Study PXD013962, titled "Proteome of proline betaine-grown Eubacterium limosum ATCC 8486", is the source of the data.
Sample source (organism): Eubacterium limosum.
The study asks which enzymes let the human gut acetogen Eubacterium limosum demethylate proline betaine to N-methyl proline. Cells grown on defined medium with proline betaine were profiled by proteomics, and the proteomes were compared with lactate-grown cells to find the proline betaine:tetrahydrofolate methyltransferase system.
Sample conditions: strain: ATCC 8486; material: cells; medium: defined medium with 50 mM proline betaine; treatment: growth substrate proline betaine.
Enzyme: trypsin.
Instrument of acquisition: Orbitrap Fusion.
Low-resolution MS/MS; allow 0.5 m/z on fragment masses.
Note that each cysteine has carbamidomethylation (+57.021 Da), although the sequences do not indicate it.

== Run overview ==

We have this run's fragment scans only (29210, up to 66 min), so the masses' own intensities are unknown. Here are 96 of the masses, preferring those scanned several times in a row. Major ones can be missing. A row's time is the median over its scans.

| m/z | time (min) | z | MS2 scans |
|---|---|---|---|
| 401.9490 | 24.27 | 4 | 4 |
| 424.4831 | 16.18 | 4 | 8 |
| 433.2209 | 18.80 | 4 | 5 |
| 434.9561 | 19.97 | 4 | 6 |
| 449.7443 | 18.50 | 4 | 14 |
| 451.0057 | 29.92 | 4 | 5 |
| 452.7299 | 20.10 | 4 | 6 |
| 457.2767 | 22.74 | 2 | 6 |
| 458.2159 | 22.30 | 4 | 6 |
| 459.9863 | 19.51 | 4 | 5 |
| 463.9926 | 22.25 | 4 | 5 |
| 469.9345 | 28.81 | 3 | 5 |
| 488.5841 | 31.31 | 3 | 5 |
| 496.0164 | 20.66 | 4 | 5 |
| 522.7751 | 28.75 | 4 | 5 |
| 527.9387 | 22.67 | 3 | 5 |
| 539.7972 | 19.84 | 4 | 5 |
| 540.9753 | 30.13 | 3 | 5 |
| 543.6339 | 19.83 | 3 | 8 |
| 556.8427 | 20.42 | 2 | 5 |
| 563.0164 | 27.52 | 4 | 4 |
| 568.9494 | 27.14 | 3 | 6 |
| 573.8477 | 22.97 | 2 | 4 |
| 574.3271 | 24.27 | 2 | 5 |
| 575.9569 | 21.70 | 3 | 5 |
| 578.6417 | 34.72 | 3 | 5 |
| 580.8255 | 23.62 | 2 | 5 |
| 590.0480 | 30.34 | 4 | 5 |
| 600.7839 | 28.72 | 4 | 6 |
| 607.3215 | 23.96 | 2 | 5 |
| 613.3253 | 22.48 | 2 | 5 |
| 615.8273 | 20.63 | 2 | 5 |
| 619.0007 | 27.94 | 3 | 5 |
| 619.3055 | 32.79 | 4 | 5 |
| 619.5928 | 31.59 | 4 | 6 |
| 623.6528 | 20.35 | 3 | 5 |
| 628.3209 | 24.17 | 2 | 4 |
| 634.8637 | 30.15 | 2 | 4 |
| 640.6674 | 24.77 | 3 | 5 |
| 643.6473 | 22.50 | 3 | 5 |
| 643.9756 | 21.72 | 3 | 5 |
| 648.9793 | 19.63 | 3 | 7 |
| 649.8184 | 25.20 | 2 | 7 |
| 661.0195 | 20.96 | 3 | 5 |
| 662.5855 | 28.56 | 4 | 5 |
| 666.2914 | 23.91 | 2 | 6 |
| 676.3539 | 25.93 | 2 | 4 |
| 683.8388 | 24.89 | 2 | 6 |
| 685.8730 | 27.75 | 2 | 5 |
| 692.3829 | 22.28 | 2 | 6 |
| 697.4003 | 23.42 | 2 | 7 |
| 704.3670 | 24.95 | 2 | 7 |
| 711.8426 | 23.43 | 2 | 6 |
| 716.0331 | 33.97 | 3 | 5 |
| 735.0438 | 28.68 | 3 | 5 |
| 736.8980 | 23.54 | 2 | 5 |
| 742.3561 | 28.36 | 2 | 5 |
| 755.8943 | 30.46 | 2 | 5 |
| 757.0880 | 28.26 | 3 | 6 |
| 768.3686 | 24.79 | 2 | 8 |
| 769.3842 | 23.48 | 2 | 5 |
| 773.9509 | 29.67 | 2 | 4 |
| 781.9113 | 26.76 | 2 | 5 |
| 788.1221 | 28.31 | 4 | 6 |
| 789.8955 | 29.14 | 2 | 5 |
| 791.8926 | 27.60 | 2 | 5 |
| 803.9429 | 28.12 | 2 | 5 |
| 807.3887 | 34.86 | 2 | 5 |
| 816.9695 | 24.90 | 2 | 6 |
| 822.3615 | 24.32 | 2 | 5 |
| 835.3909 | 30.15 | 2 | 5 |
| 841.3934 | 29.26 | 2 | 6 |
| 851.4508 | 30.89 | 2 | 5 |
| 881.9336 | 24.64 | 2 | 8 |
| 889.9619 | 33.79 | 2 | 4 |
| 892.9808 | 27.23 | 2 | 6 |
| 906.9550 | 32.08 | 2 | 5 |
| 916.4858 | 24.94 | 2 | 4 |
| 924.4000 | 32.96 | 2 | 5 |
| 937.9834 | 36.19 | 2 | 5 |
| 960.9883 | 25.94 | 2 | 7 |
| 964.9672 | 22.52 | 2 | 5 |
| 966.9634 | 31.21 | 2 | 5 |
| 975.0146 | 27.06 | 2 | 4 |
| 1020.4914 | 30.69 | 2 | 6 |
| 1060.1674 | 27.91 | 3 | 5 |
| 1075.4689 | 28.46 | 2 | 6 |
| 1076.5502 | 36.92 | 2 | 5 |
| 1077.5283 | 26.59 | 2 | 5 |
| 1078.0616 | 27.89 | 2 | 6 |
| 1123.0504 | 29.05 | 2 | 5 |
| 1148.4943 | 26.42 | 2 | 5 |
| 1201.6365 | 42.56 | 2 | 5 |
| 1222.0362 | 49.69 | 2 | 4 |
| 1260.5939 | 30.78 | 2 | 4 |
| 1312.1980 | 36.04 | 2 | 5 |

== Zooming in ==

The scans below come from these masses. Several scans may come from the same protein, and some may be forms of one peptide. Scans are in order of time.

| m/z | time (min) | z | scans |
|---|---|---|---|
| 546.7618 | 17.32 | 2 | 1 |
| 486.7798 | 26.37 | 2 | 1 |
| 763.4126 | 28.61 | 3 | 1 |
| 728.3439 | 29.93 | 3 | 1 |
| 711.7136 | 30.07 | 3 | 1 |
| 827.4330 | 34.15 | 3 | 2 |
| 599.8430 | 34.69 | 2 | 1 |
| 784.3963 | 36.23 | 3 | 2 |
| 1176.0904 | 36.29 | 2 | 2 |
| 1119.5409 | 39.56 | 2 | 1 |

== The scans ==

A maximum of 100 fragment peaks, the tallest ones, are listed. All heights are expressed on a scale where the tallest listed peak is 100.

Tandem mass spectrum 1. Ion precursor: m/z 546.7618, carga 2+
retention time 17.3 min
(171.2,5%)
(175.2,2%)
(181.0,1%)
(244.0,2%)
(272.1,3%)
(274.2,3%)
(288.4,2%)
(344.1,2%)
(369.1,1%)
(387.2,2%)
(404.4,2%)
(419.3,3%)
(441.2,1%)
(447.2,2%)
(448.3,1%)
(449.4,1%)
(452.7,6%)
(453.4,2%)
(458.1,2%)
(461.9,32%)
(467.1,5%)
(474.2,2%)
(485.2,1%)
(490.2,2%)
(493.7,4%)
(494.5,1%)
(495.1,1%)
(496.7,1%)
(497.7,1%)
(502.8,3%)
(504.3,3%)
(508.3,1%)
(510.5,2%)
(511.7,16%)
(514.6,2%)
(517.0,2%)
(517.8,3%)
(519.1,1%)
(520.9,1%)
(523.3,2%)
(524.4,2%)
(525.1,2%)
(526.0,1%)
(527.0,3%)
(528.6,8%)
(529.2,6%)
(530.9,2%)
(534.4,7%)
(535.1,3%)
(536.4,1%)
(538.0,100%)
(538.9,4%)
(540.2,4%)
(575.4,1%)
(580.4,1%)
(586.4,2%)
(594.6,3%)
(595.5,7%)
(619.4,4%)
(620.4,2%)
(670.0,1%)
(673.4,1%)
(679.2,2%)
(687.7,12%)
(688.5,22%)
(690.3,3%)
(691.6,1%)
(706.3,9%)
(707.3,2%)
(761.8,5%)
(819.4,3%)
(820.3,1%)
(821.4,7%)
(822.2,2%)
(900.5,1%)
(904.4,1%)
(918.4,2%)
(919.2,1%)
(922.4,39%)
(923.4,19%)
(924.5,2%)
Assignments: 274.2 [y2], 504.3 [y4], 619.4 [y5], 706.3 [y6], 821.4 [y7], 922.4 [y8], 461.9 [y8(2+)], 511.7 [y9(2+)], 171.2 [b2], 272.1 [b3], 387.2 [b4], 474.2 [b5], 690.3 [b7], 819.4 [b8], 918.4 [b9], 538.0 [prec-H2O(2+)], 620.4 [y5 iso1], 707.3 [y6 iso1], 820.3 [b8 iso1], 919.2 [b9 iso1], 923.4 [y8 iso1]
Proposed peptide: AVTDSDTEVR
P(correct): 99%

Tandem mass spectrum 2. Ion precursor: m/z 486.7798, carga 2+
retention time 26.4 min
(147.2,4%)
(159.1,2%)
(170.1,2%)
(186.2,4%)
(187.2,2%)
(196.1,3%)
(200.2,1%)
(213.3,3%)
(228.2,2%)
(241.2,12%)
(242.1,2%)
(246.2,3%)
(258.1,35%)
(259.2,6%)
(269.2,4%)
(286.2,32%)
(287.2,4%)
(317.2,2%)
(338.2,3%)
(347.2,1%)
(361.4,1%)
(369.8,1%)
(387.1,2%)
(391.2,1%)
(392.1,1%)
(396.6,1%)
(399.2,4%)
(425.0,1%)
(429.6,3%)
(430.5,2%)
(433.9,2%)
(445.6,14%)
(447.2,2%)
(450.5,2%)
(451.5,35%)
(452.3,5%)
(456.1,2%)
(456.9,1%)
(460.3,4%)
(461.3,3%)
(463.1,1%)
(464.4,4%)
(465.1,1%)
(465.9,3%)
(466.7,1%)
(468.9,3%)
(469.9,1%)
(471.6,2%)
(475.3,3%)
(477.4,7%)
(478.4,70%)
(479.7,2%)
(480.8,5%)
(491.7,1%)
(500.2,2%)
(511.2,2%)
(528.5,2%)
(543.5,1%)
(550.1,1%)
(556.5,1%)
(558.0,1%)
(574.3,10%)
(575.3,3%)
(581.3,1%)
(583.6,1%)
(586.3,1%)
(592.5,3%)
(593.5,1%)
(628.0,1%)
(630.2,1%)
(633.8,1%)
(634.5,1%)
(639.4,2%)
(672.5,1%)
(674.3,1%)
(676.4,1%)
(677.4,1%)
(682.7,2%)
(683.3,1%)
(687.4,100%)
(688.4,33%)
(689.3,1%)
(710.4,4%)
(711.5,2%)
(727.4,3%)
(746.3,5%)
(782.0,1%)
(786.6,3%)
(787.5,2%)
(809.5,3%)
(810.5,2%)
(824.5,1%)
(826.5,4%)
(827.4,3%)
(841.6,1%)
Assignments: 147.2 [y1], 246.2 [y2], 317.2 [y3], 574.3 [y5], 687.4 [y6], 786.6 [y7], 286.2 [b2], 399.2 [b3], 727.4 [b6], 826.5 [b7], 710.4 [b6-NH3], 809.5 [b7-NH3], 258.1 [a2], 575.3 [y5 iso1], 688.4 [y6 iso1], 711.5 [b6-NH3 iso1], 787.5 [y7 iso1], 810.5 [b7-NH3 iso1], 827.4 [b7 iso1]
Proposed peptide: WVLEQAVK
P(correct): 99%

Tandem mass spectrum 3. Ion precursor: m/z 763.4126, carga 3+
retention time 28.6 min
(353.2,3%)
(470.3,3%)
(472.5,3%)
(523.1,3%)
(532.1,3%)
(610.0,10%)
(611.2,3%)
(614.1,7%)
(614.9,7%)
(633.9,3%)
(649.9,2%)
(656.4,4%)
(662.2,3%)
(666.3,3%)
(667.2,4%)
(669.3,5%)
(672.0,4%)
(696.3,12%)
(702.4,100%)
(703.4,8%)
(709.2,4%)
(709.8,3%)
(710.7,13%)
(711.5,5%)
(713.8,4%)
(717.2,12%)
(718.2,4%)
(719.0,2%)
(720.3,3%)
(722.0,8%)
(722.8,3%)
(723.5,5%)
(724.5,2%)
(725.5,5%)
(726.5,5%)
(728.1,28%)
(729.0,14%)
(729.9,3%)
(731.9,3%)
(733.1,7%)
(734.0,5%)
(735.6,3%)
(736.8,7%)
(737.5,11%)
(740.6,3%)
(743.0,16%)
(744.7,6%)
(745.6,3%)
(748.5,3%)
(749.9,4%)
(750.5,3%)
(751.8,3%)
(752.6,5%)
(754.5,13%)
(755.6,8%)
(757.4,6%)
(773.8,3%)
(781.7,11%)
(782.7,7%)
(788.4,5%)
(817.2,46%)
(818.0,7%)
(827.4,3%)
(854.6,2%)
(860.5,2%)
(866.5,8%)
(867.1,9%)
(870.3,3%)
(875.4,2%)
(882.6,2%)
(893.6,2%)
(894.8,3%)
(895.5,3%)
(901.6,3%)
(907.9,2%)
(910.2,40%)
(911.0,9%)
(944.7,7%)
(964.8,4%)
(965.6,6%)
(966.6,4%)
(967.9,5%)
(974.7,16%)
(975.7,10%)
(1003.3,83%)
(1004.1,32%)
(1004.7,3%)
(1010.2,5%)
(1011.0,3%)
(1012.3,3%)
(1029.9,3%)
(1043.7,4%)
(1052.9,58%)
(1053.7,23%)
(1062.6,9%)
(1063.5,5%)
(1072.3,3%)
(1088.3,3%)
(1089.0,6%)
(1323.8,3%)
Assignments: 1062.6 [y8], 610.0 [y9(2+)], 717.2 [y11(2+)], 781.7 [y12(2+)], 817.2 [y13(2+)], 910.2 [y15(2+)], 974.7 [y16(2+)], 1003.3 [y17(2+)], 1052.9 [y18(2+)], 702.4 [y18(3+)], 656.4 [b7], 1323.8 [b13], 1063.5 [y8 iso1]
Proposed peptide: LAVGESVAETLRPIQEEYKR
P(correct): 99%

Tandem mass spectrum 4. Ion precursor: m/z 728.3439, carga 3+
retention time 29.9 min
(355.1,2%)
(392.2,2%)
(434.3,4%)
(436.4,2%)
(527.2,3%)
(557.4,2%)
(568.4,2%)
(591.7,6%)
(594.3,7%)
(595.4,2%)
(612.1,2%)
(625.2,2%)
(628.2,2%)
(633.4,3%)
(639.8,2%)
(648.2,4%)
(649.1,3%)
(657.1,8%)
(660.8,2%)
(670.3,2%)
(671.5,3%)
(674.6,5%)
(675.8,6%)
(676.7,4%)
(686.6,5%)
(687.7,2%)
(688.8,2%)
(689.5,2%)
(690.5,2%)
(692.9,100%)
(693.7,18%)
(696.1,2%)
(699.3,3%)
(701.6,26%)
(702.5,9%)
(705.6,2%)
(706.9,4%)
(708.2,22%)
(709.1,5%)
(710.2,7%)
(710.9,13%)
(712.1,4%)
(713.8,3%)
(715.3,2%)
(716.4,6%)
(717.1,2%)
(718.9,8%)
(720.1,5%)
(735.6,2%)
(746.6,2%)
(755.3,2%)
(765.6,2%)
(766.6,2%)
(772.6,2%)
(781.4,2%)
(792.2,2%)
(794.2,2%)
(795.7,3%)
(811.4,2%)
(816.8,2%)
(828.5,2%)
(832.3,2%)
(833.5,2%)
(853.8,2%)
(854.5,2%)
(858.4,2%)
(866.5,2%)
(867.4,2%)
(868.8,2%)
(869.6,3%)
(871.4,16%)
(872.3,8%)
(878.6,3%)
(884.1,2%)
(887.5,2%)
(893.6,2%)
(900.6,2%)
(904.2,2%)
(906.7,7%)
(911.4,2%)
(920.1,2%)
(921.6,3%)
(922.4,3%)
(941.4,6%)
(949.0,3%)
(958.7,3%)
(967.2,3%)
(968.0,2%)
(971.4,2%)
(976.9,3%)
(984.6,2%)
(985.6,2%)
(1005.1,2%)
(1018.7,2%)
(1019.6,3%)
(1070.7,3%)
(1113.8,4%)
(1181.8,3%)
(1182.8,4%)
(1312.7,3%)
Assignments: 434.3 [y4], 594.3 [y5], 708.2 [y6], 871.4 [y7], 984.6 [y8], 1312.7 [b12], 657.1 [b12(2+)], 1005.1 [b18(2+)], 595.4 [y5 iso1], 709.1 [y6 iso1], 872.3 [y7 iso1]
Proposed peptide: ENKPGVSNLMEIYNCTTGR
P(correct): 99%

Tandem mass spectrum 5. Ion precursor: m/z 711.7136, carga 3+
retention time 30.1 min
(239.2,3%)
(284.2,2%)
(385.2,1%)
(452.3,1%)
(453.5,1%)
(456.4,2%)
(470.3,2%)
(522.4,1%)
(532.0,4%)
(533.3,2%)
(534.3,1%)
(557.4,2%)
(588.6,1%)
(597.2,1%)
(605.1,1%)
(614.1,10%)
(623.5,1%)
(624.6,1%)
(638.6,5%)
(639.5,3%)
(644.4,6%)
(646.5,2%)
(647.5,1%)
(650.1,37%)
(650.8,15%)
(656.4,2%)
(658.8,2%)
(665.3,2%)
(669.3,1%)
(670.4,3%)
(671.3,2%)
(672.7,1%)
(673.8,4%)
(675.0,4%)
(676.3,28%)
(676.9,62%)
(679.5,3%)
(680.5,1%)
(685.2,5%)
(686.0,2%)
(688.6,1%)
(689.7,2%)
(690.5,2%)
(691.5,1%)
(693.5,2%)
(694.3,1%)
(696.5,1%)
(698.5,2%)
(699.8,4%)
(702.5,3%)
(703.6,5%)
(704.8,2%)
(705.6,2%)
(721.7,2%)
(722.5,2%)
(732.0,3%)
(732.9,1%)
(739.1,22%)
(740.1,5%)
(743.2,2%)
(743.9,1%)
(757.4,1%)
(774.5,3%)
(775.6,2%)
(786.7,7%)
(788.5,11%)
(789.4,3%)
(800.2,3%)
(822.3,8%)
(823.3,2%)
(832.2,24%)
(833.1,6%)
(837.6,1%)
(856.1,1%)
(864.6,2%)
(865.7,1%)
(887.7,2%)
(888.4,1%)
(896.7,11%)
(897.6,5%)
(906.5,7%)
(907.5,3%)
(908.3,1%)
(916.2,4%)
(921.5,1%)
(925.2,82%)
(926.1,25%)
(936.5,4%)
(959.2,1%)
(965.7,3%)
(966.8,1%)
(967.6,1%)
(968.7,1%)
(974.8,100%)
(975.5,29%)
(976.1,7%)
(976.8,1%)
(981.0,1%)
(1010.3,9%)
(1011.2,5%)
Assignments: 906.5 [y7], 703.6 [y11(2+)], 739.1 [y12(2+)], 788.5 [y13(2+)], 832.2 [y14(2+)], 896.7 [y15(2+)], 925.2 [y16(2+)], 974.8 [y17(2+)], 650.1 [y17(3+)], 1010.3 [y18(2+)], 284.2 [b3], 614.1 [b12(2+)], 907.5 [y7 iso1]
Proposed peptide: LAVGESVAETLRPIQEEYK as its M+1 isotope
P(correct): 99%

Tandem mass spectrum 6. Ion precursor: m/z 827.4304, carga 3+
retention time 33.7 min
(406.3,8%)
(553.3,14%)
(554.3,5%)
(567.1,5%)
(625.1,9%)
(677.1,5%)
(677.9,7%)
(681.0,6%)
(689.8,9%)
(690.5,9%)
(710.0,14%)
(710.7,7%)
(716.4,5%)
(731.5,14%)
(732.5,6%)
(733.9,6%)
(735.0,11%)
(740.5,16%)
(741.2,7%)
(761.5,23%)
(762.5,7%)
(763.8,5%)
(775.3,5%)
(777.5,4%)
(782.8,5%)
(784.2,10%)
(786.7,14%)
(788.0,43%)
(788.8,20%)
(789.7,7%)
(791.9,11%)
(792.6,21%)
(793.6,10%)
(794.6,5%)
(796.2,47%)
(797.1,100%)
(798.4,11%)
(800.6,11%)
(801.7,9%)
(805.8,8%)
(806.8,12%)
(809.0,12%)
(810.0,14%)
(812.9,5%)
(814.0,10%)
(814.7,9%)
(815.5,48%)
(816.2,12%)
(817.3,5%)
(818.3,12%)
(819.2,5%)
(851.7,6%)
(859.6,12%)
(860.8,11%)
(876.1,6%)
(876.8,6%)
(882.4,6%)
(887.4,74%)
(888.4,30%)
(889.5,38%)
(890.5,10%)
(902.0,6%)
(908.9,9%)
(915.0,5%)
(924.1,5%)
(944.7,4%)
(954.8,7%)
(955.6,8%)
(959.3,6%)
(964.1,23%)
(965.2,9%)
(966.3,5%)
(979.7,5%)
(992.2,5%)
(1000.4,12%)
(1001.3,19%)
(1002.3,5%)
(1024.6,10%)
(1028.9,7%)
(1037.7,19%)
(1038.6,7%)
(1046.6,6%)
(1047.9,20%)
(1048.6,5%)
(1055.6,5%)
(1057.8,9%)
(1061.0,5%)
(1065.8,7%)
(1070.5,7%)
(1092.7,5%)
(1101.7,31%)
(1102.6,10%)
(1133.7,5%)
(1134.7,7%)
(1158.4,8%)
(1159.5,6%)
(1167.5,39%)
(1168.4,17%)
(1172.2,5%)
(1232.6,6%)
Assignments: 406.3 [y4], 553.3 [y5], 716.4 [y6], 887.4 [y8], 1000.4 [y9], 625.1 [y11(2+)], 796.2 [y15(2+)], 761.5 [b7], 889.5 [b8], 689.8 [b13(2+)], 740.5 [b14(2+)], 797.1 [b15(2+)], 964.1 [b18(2+)], 1037.7 [b19(2+)], 1101.7 [b21(2+)], 1167.5 [b22(2+)], 1055.6 [b10-H2O], 731.5 [b14-H2O(2+)], 788.0 [b15-H2O(2+)], 554.3 [y5 iso1], 762.5 [b7 iso1], 888.4 [y8 iso1], 890.5 [b8 iso1]
Proposed peptide: KIVYSGIQPSGTFTIGNYFGAMK as its M+1 isotope
P(correct): 99%

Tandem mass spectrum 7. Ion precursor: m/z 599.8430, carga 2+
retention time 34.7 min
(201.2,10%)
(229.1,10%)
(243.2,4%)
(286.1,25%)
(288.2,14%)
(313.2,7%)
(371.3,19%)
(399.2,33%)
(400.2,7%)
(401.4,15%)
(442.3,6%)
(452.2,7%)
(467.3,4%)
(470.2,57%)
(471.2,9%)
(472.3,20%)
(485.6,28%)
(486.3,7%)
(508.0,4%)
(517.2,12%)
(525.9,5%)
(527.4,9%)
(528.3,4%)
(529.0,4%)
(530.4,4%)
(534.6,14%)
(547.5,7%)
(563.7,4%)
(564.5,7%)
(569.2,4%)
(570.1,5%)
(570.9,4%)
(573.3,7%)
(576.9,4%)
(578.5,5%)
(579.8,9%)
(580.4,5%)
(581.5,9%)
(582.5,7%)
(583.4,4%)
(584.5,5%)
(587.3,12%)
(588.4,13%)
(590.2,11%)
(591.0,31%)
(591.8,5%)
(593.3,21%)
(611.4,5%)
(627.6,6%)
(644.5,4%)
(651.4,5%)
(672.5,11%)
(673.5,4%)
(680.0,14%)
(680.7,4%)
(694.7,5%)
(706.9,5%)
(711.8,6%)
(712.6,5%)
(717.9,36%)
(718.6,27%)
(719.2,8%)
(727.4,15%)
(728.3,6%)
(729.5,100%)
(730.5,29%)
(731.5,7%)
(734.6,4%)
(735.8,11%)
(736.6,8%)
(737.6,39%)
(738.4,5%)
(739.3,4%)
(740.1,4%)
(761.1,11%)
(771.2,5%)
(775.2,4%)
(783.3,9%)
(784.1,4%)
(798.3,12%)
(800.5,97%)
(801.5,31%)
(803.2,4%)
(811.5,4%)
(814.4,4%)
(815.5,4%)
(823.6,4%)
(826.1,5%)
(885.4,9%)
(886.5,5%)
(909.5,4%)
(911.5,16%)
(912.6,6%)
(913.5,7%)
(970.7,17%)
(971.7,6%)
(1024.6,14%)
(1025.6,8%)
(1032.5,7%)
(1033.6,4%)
Assignments: 288.2 [y2], 401.4 [y3], 472.3 [y4], 672.5 [y6], 729.5 [y7], 800.5 [y8], 913.5 [y9], 970.7 [y10], 229.1 [b2], 286.1 [b3], 399.2 [b4], 470.2 [b5], 527.4 [b6], 727.4 [b8], 798.3 [b9], 911.5 [b10], 1024.6 [b11], 452.2 [b5-H2O], 201.2 [a2], 371.3 [a4], 442.3 [a5], 591.0 [prec-H2O(2+)], 400.2 [b4 iso1], 471.2 [b5 iso1], 528.3 [b6 iso1], 673.5 [y6 iso1], 728.3 [b8 iso1], 730.5 [y7 iso1], 801.5 [y8 iso1], 912.6 [b10 iso1], 971.7 [y10 iso1], 1025.6 [b11 iso1]
Proposed peptide: DLGLAGAEALLR
P(correct): 99%

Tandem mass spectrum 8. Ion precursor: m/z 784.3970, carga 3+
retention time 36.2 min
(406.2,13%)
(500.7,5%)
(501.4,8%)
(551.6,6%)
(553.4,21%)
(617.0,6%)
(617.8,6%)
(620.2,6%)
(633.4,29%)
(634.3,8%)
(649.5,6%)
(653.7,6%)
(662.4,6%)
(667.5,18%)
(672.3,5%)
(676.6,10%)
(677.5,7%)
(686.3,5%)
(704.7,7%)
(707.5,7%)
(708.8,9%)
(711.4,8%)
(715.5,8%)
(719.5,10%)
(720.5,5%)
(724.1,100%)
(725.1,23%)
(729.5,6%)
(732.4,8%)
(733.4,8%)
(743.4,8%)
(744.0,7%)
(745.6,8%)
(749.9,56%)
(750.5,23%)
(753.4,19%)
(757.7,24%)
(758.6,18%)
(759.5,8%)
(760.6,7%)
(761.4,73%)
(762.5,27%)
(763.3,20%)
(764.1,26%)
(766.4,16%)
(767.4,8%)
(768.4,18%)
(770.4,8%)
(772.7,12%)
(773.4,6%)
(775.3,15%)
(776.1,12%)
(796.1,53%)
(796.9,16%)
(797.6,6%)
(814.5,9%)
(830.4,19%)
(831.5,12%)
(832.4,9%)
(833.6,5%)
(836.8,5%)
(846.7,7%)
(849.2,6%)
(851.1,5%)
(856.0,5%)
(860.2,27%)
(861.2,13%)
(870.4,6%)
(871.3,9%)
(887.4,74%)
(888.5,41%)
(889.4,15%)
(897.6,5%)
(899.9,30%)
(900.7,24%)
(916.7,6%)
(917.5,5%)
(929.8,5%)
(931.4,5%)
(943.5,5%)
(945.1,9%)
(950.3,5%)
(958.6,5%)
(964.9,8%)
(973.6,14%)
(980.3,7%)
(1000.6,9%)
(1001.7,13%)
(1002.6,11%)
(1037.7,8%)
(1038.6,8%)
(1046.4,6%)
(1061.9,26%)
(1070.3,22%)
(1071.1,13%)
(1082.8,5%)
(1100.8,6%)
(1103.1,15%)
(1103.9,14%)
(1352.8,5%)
Assignments: 406.2 [y4], 553.4 [y5], 830.4 [y7], 887.4 [y8], 1000.6 [y9], 796.1 [y15(2+)], 860.2 [y16(2+)], 916.7 [y17(2+)], 945.1 [y18(2+)], 1070.3 [y20(2+)], 633.4 [b6], 676.6 [b13(2+)], 899.9 [b17(2+)], 973.6 [b18(2+)], 1037.7 [b20(2+)], 1103.1 [b21(2+)], 870.4 [y8-NH3], 743.4 [b7-H2O], 667.5 [b13-H2O(2+)], 724.1 [b14-H2O(2+)], 761.4 [b7 or b15(2+)], 634.3 [b6 iso1], 831.5 [y7 iso1], 888.5 [y8 iso1]
Proposed peptide: IVYSGIQPSGTFTIGNYFGAMK
P(correct): 99%

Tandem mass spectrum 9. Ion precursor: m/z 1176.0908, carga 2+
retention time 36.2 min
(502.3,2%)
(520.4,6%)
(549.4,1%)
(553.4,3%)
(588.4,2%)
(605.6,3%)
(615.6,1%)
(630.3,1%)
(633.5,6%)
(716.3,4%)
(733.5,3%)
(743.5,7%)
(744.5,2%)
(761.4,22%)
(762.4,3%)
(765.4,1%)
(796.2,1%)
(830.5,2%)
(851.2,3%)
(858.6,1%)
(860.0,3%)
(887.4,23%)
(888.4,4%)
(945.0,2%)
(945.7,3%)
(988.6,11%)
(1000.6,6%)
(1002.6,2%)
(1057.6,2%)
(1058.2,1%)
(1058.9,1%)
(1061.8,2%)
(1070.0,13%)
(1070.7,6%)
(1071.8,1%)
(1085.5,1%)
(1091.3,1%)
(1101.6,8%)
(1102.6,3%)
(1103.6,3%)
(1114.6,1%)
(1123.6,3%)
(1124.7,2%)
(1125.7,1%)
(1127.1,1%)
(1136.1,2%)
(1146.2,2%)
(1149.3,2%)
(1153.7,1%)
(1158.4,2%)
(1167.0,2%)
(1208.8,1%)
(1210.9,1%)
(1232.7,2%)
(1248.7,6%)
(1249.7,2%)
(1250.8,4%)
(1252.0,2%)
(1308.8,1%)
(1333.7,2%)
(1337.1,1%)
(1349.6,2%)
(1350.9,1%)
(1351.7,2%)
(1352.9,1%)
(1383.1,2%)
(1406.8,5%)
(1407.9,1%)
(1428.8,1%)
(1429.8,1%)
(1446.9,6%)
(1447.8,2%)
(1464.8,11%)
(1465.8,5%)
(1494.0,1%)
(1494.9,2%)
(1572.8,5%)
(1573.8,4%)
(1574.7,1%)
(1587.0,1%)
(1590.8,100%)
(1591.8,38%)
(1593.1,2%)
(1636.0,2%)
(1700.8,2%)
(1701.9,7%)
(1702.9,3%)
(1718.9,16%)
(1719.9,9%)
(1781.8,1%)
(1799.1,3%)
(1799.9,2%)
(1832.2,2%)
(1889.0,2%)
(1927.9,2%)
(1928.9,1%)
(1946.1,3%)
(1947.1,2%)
Same neutral mass as scan 8, in a different charge state and at about the same time. Recurring here: that scan's b6, y5, y8, y9, y16(2+) and y20(2+).
Assignments: 553.4 [y5], 716.3 [y6], 887.4 [y8], 1000.6 [y9], 1101.6 [y10], 1248.7 [y11], 1406.8 [y13], 1590.8 [y15], 1718.9 [y16], 860.0 [y16(2+)], 988.6 [y19(2+)], 1070.0 [y20(2+)], 520.4 [b5], 633.5 [b6], 761.4 [b7], 1103.6 [b11], 1250.8 [b12], 1351.7 [b13], 1464.8 [b14], 1636.0 [b16], 1799.1 [b17], 1946.1 [b18], 1572.8 [y15-H2O], 1700.8 [y16-H2O], 1701.9 [y16-NH3], 743.5 [b7-H2O], 1232.7 [b12-H2O], 1333.7 [b13-H2O], 1446.9 [b14-H2O], 605.6 [a6], 733.5 [a7], 762.4 [b7 iso1], 888.4 [y8 iso1], 1102.6 [y10 iso1], 1249.7 [y11 iso1], 1352.9 [b13 iso1], 1407.9 [y13 iso1], 1465.8 [b14 iso1], 1591.8 [y15 iso1], 1702.9 [y16-NH3 iso1], 1719.9 [y16 iso1], 1799.9 [b17 iso1], 1947.1 [b18 iso1]
Proposed peptide: IVYSGIQPSGTFTIGNYFGAMK
P(correct): 99%

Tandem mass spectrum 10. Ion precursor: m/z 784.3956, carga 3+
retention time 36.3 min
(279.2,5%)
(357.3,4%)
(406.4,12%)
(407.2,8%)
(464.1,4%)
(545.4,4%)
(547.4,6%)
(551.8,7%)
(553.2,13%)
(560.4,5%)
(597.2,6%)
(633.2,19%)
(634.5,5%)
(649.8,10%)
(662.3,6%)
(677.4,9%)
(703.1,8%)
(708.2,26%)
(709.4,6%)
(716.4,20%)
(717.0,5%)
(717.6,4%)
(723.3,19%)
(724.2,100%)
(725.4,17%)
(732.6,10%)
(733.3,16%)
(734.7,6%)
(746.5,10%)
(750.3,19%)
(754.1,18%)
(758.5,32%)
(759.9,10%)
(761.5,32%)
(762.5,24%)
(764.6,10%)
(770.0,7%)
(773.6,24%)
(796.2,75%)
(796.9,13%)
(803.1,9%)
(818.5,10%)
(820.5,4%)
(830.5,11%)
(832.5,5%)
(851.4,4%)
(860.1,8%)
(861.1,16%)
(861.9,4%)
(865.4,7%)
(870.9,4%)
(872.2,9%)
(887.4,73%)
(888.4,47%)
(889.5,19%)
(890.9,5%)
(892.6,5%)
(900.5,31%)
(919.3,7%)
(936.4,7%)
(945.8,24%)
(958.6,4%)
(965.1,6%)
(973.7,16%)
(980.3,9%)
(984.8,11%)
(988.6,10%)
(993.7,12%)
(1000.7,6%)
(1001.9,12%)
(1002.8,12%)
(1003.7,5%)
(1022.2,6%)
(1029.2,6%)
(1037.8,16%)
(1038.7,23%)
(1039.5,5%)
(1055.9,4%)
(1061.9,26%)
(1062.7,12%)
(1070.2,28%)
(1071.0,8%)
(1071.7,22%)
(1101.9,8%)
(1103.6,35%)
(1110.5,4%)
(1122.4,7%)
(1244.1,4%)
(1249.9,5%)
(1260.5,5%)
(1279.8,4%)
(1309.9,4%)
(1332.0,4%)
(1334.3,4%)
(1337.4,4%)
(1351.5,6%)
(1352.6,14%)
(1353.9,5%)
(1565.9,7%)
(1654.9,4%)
The same neutral mass as scan 9, in a different charge state and at about the same time. Shared peaks include scan 9's b13, y5, y6, y8, y9, y16(2+), y19(2+) and y20(2+).
Assignments: 406.4 [y4], 553.2 [y5], 716.4 [y6], 830.5 [y7], 887.4 [y8], 1000.7 [y9], 796.2 [y15(2+)], 860.1 [y16(2+)], 988.6 [y19(2+)], 1070.2 [y20(2+)], 633.2 [b6], 1103.6 [b11], 1351.5 [b13], 818.5 [b16(2+)], 973.7 [b18(2+)], 1001.9 [b19(2+)], 1037.8 [b20(2+)], 724.2 [b14-H2O(2+)], 761.5 [b7 or b15(2+)], 888.4 [y8 iso1]
Proposed peptide: IVYSGIQPSGTFTIGNYFGAMK
P(correct): 99%

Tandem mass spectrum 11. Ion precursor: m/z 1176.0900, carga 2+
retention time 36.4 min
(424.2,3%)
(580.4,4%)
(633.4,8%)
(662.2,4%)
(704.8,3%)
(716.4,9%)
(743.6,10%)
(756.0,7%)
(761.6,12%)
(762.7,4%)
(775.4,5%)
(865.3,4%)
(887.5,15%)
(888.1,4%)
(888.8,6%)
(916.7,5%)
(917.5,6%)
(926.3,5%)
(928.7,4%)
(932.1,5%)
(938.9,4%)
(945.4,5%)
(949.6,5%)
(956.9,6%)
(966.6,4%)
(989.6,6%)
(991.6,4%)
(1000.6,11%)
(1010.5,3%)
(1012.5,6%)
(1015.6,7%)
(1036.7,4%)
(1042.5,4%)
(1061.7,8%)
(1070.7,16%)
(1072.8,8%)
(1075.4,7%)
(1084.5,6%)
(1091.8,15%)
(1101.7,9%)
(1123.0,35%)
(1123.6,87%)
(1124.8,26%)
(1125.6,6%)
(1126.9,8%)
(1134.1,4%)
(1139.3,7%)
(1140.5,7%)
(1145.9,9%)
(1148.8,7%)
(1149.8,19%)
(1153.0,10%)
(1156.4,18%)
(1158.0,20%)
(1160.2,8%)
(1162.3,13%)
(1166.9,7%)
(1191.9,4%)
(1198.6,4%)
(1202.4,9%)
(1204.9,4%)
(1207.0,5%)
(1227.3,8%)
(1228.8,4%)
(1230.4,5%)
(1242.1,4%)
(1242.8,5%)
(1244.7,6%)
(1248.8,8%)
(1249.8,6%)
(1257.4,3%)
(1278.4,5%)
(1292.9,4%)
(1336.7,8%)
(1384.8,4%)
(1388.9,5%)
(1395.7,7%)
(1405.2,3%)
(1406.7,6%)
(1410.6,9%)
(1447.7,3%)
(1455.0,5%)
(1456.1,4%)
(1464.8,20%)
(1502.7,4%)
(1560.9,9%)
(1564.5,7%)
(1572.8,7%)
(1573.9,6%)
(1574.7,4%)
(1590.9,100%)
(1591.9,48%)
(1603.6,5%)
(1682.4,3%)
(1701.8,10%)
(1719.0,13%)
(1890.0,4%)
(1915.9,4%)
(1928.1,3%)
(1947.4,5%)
Same neutral mass as scan 10, in a different charge state and at about the same time. Recurring here: scan 10's b6, y6, y8 and y9.
Assignments: 716.4 [y6], 887.5 [y8], 1000.6 [y9], 1101.7 [y10], 1248.8 [y11], 1406.7 [y13], 1590.9 [y15], 1719.0 [y16], 916.7 [y17(2+)], 633.4 [b6], 761.6 [b7], 1464.8 [b14], 1572.8 [y15-H2O], 1701.8 [y16-NH3], 743.6 [b7-H2O], 928.7 [b9-NH3], 1928.1 [b18-H2O], 762.7 [b7 iso1], 1249.8 [y11 iso1], 1591.9 [y15 iso1]
Proposed peptide: IVYSGIQPSGTFTIGNYFGAMK
P(correct): 90%

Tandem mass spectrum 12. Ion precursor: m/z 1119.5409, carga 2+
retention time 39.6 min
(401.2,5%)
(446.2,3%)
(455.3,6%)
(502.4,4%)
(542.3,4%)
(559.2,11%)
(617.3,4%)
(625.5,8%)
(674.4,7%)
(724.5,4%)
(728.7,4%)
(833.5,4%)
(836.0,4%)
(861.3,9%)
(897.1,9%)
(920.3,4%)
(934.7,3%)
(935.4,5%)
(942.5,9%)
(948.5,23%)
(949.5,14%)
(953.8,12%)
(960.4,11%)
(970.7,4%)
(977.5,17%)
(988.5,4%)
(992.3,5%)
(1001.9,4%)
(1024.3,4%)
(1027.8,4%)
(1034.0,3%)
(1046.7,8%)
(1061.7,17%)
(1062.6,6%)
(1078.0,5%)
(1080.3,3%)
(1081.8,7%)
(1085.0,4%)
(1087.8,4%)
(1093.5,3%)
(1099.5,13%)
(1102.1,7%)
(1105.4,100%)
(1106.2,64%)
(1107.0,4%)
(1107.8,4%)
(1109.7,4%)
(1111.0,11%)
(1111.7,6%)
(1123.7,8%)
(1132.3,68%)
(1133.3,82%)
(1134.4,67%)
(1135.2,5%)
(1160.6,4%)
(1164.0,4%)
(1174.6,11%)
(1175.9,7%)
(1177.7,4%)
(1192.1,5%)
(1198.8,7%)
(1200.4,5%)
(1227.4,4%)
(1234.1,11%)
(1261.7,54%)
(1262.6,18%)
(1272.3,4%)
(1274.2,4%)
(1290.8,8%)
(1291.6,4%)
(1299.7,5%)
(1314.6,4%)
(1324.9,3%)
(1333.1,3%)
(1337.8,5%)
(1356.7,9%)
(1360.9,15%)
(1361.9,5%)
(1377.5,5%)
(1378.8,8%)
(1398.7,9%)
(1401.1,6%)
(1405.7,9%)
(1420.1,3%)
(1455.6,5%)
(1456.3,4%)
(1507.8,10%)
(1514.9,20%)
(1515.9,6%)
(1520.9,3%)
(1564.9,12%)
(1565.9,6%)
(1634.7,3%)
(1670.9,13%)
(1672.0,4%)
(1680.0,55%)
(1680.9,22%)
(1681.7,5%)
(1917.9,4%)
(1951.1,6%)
Assignments: 401.2 [y3], 502.4 [y4], 617.3 [y5], 833.5 [y7], 948.5 [y8], 1061.7 [y9], 1174.6 [y10], 1261.7 [y11], 1360.9 [y12], 1507.8 [y13], 1564.9 [y14], 1680.0 [y15], 897.1 [y16(2+)], 446.2 [b4], 559.2 [b5], 674.4 [b6], 977.5 [b9], 1177.7 [b11], 1290.8 [b12], 1405.7 [b13], 1520.9 [b14], 1951.1 [b18], 542.3 [b5-NH3], 861.3 [b8-NH3], 960.4 [b9-NH3], 1160.6 [b11-NH3], 1062.6 [y9 iso1], 1262.6 [y11 iso1], 1291.6 [b12 iso1], 1361.9 [y12 iso1], 1565.9 [y14 iso1], 1680.9 [y15 iso1]
Proposed peptide: SDENIN[Deamidated]GFVSLLDDTDTIIR
P(correct): 99%

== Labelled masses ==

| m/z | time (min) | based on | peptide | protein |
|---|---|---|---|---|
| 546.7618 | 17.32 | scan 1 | AVTDSDTEVR | trpS |
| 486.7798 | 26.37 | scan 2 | WVLEQAVK | GGDEF domain-containing protein (A0AAC9QV23) |
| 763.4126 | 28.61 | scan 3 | LAVGESVAETLRPIQEEYKR | trpS |
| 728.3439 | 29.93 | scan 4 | ENKPGVSNLMEIYNCTTGR | trpS |
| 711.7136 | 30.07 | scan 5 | LAVGESVAETLRPIQEEYK as its M+1 isotope | trpS |
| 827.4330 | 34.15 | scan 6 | KIVYSGIQPSGTFTIGNYFGAMK as its M+1 isotope | trpS |
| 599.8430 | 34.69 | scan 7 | DLGLAGAEALLR | GGDEF domain-containing protein (A0AAC9QV23) |
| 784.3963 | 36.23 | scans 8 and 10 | IVYSGIQPSGTFTIGNYFGAMK | trpS |
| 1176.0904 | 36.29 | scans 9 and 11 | IVYSGIQPSGTFTIGNYFGAMK | trpS |
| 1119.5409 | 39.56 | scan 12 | SDENIN[Deamidated]GFVSLLDDTDTIIR | trpS |

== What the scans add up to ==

- Scans 1, 3, 4, 5, 6, 8, 9, 10, 11 and 12: 7 peptides of Tryptophan--tRNA ligase (trpS, A0AAC9W2Z0). These scans cover residues 7-29, 202-221, 226-235, 239-257 and 276-295 of its 334 residues.
- Scans 2 and 7: 2 peptides of GGDEF domain-containing protein (B2M23_12115, A0AAC9QV23). These scans cover residues 336-347 and 377-384 of its 563 residues.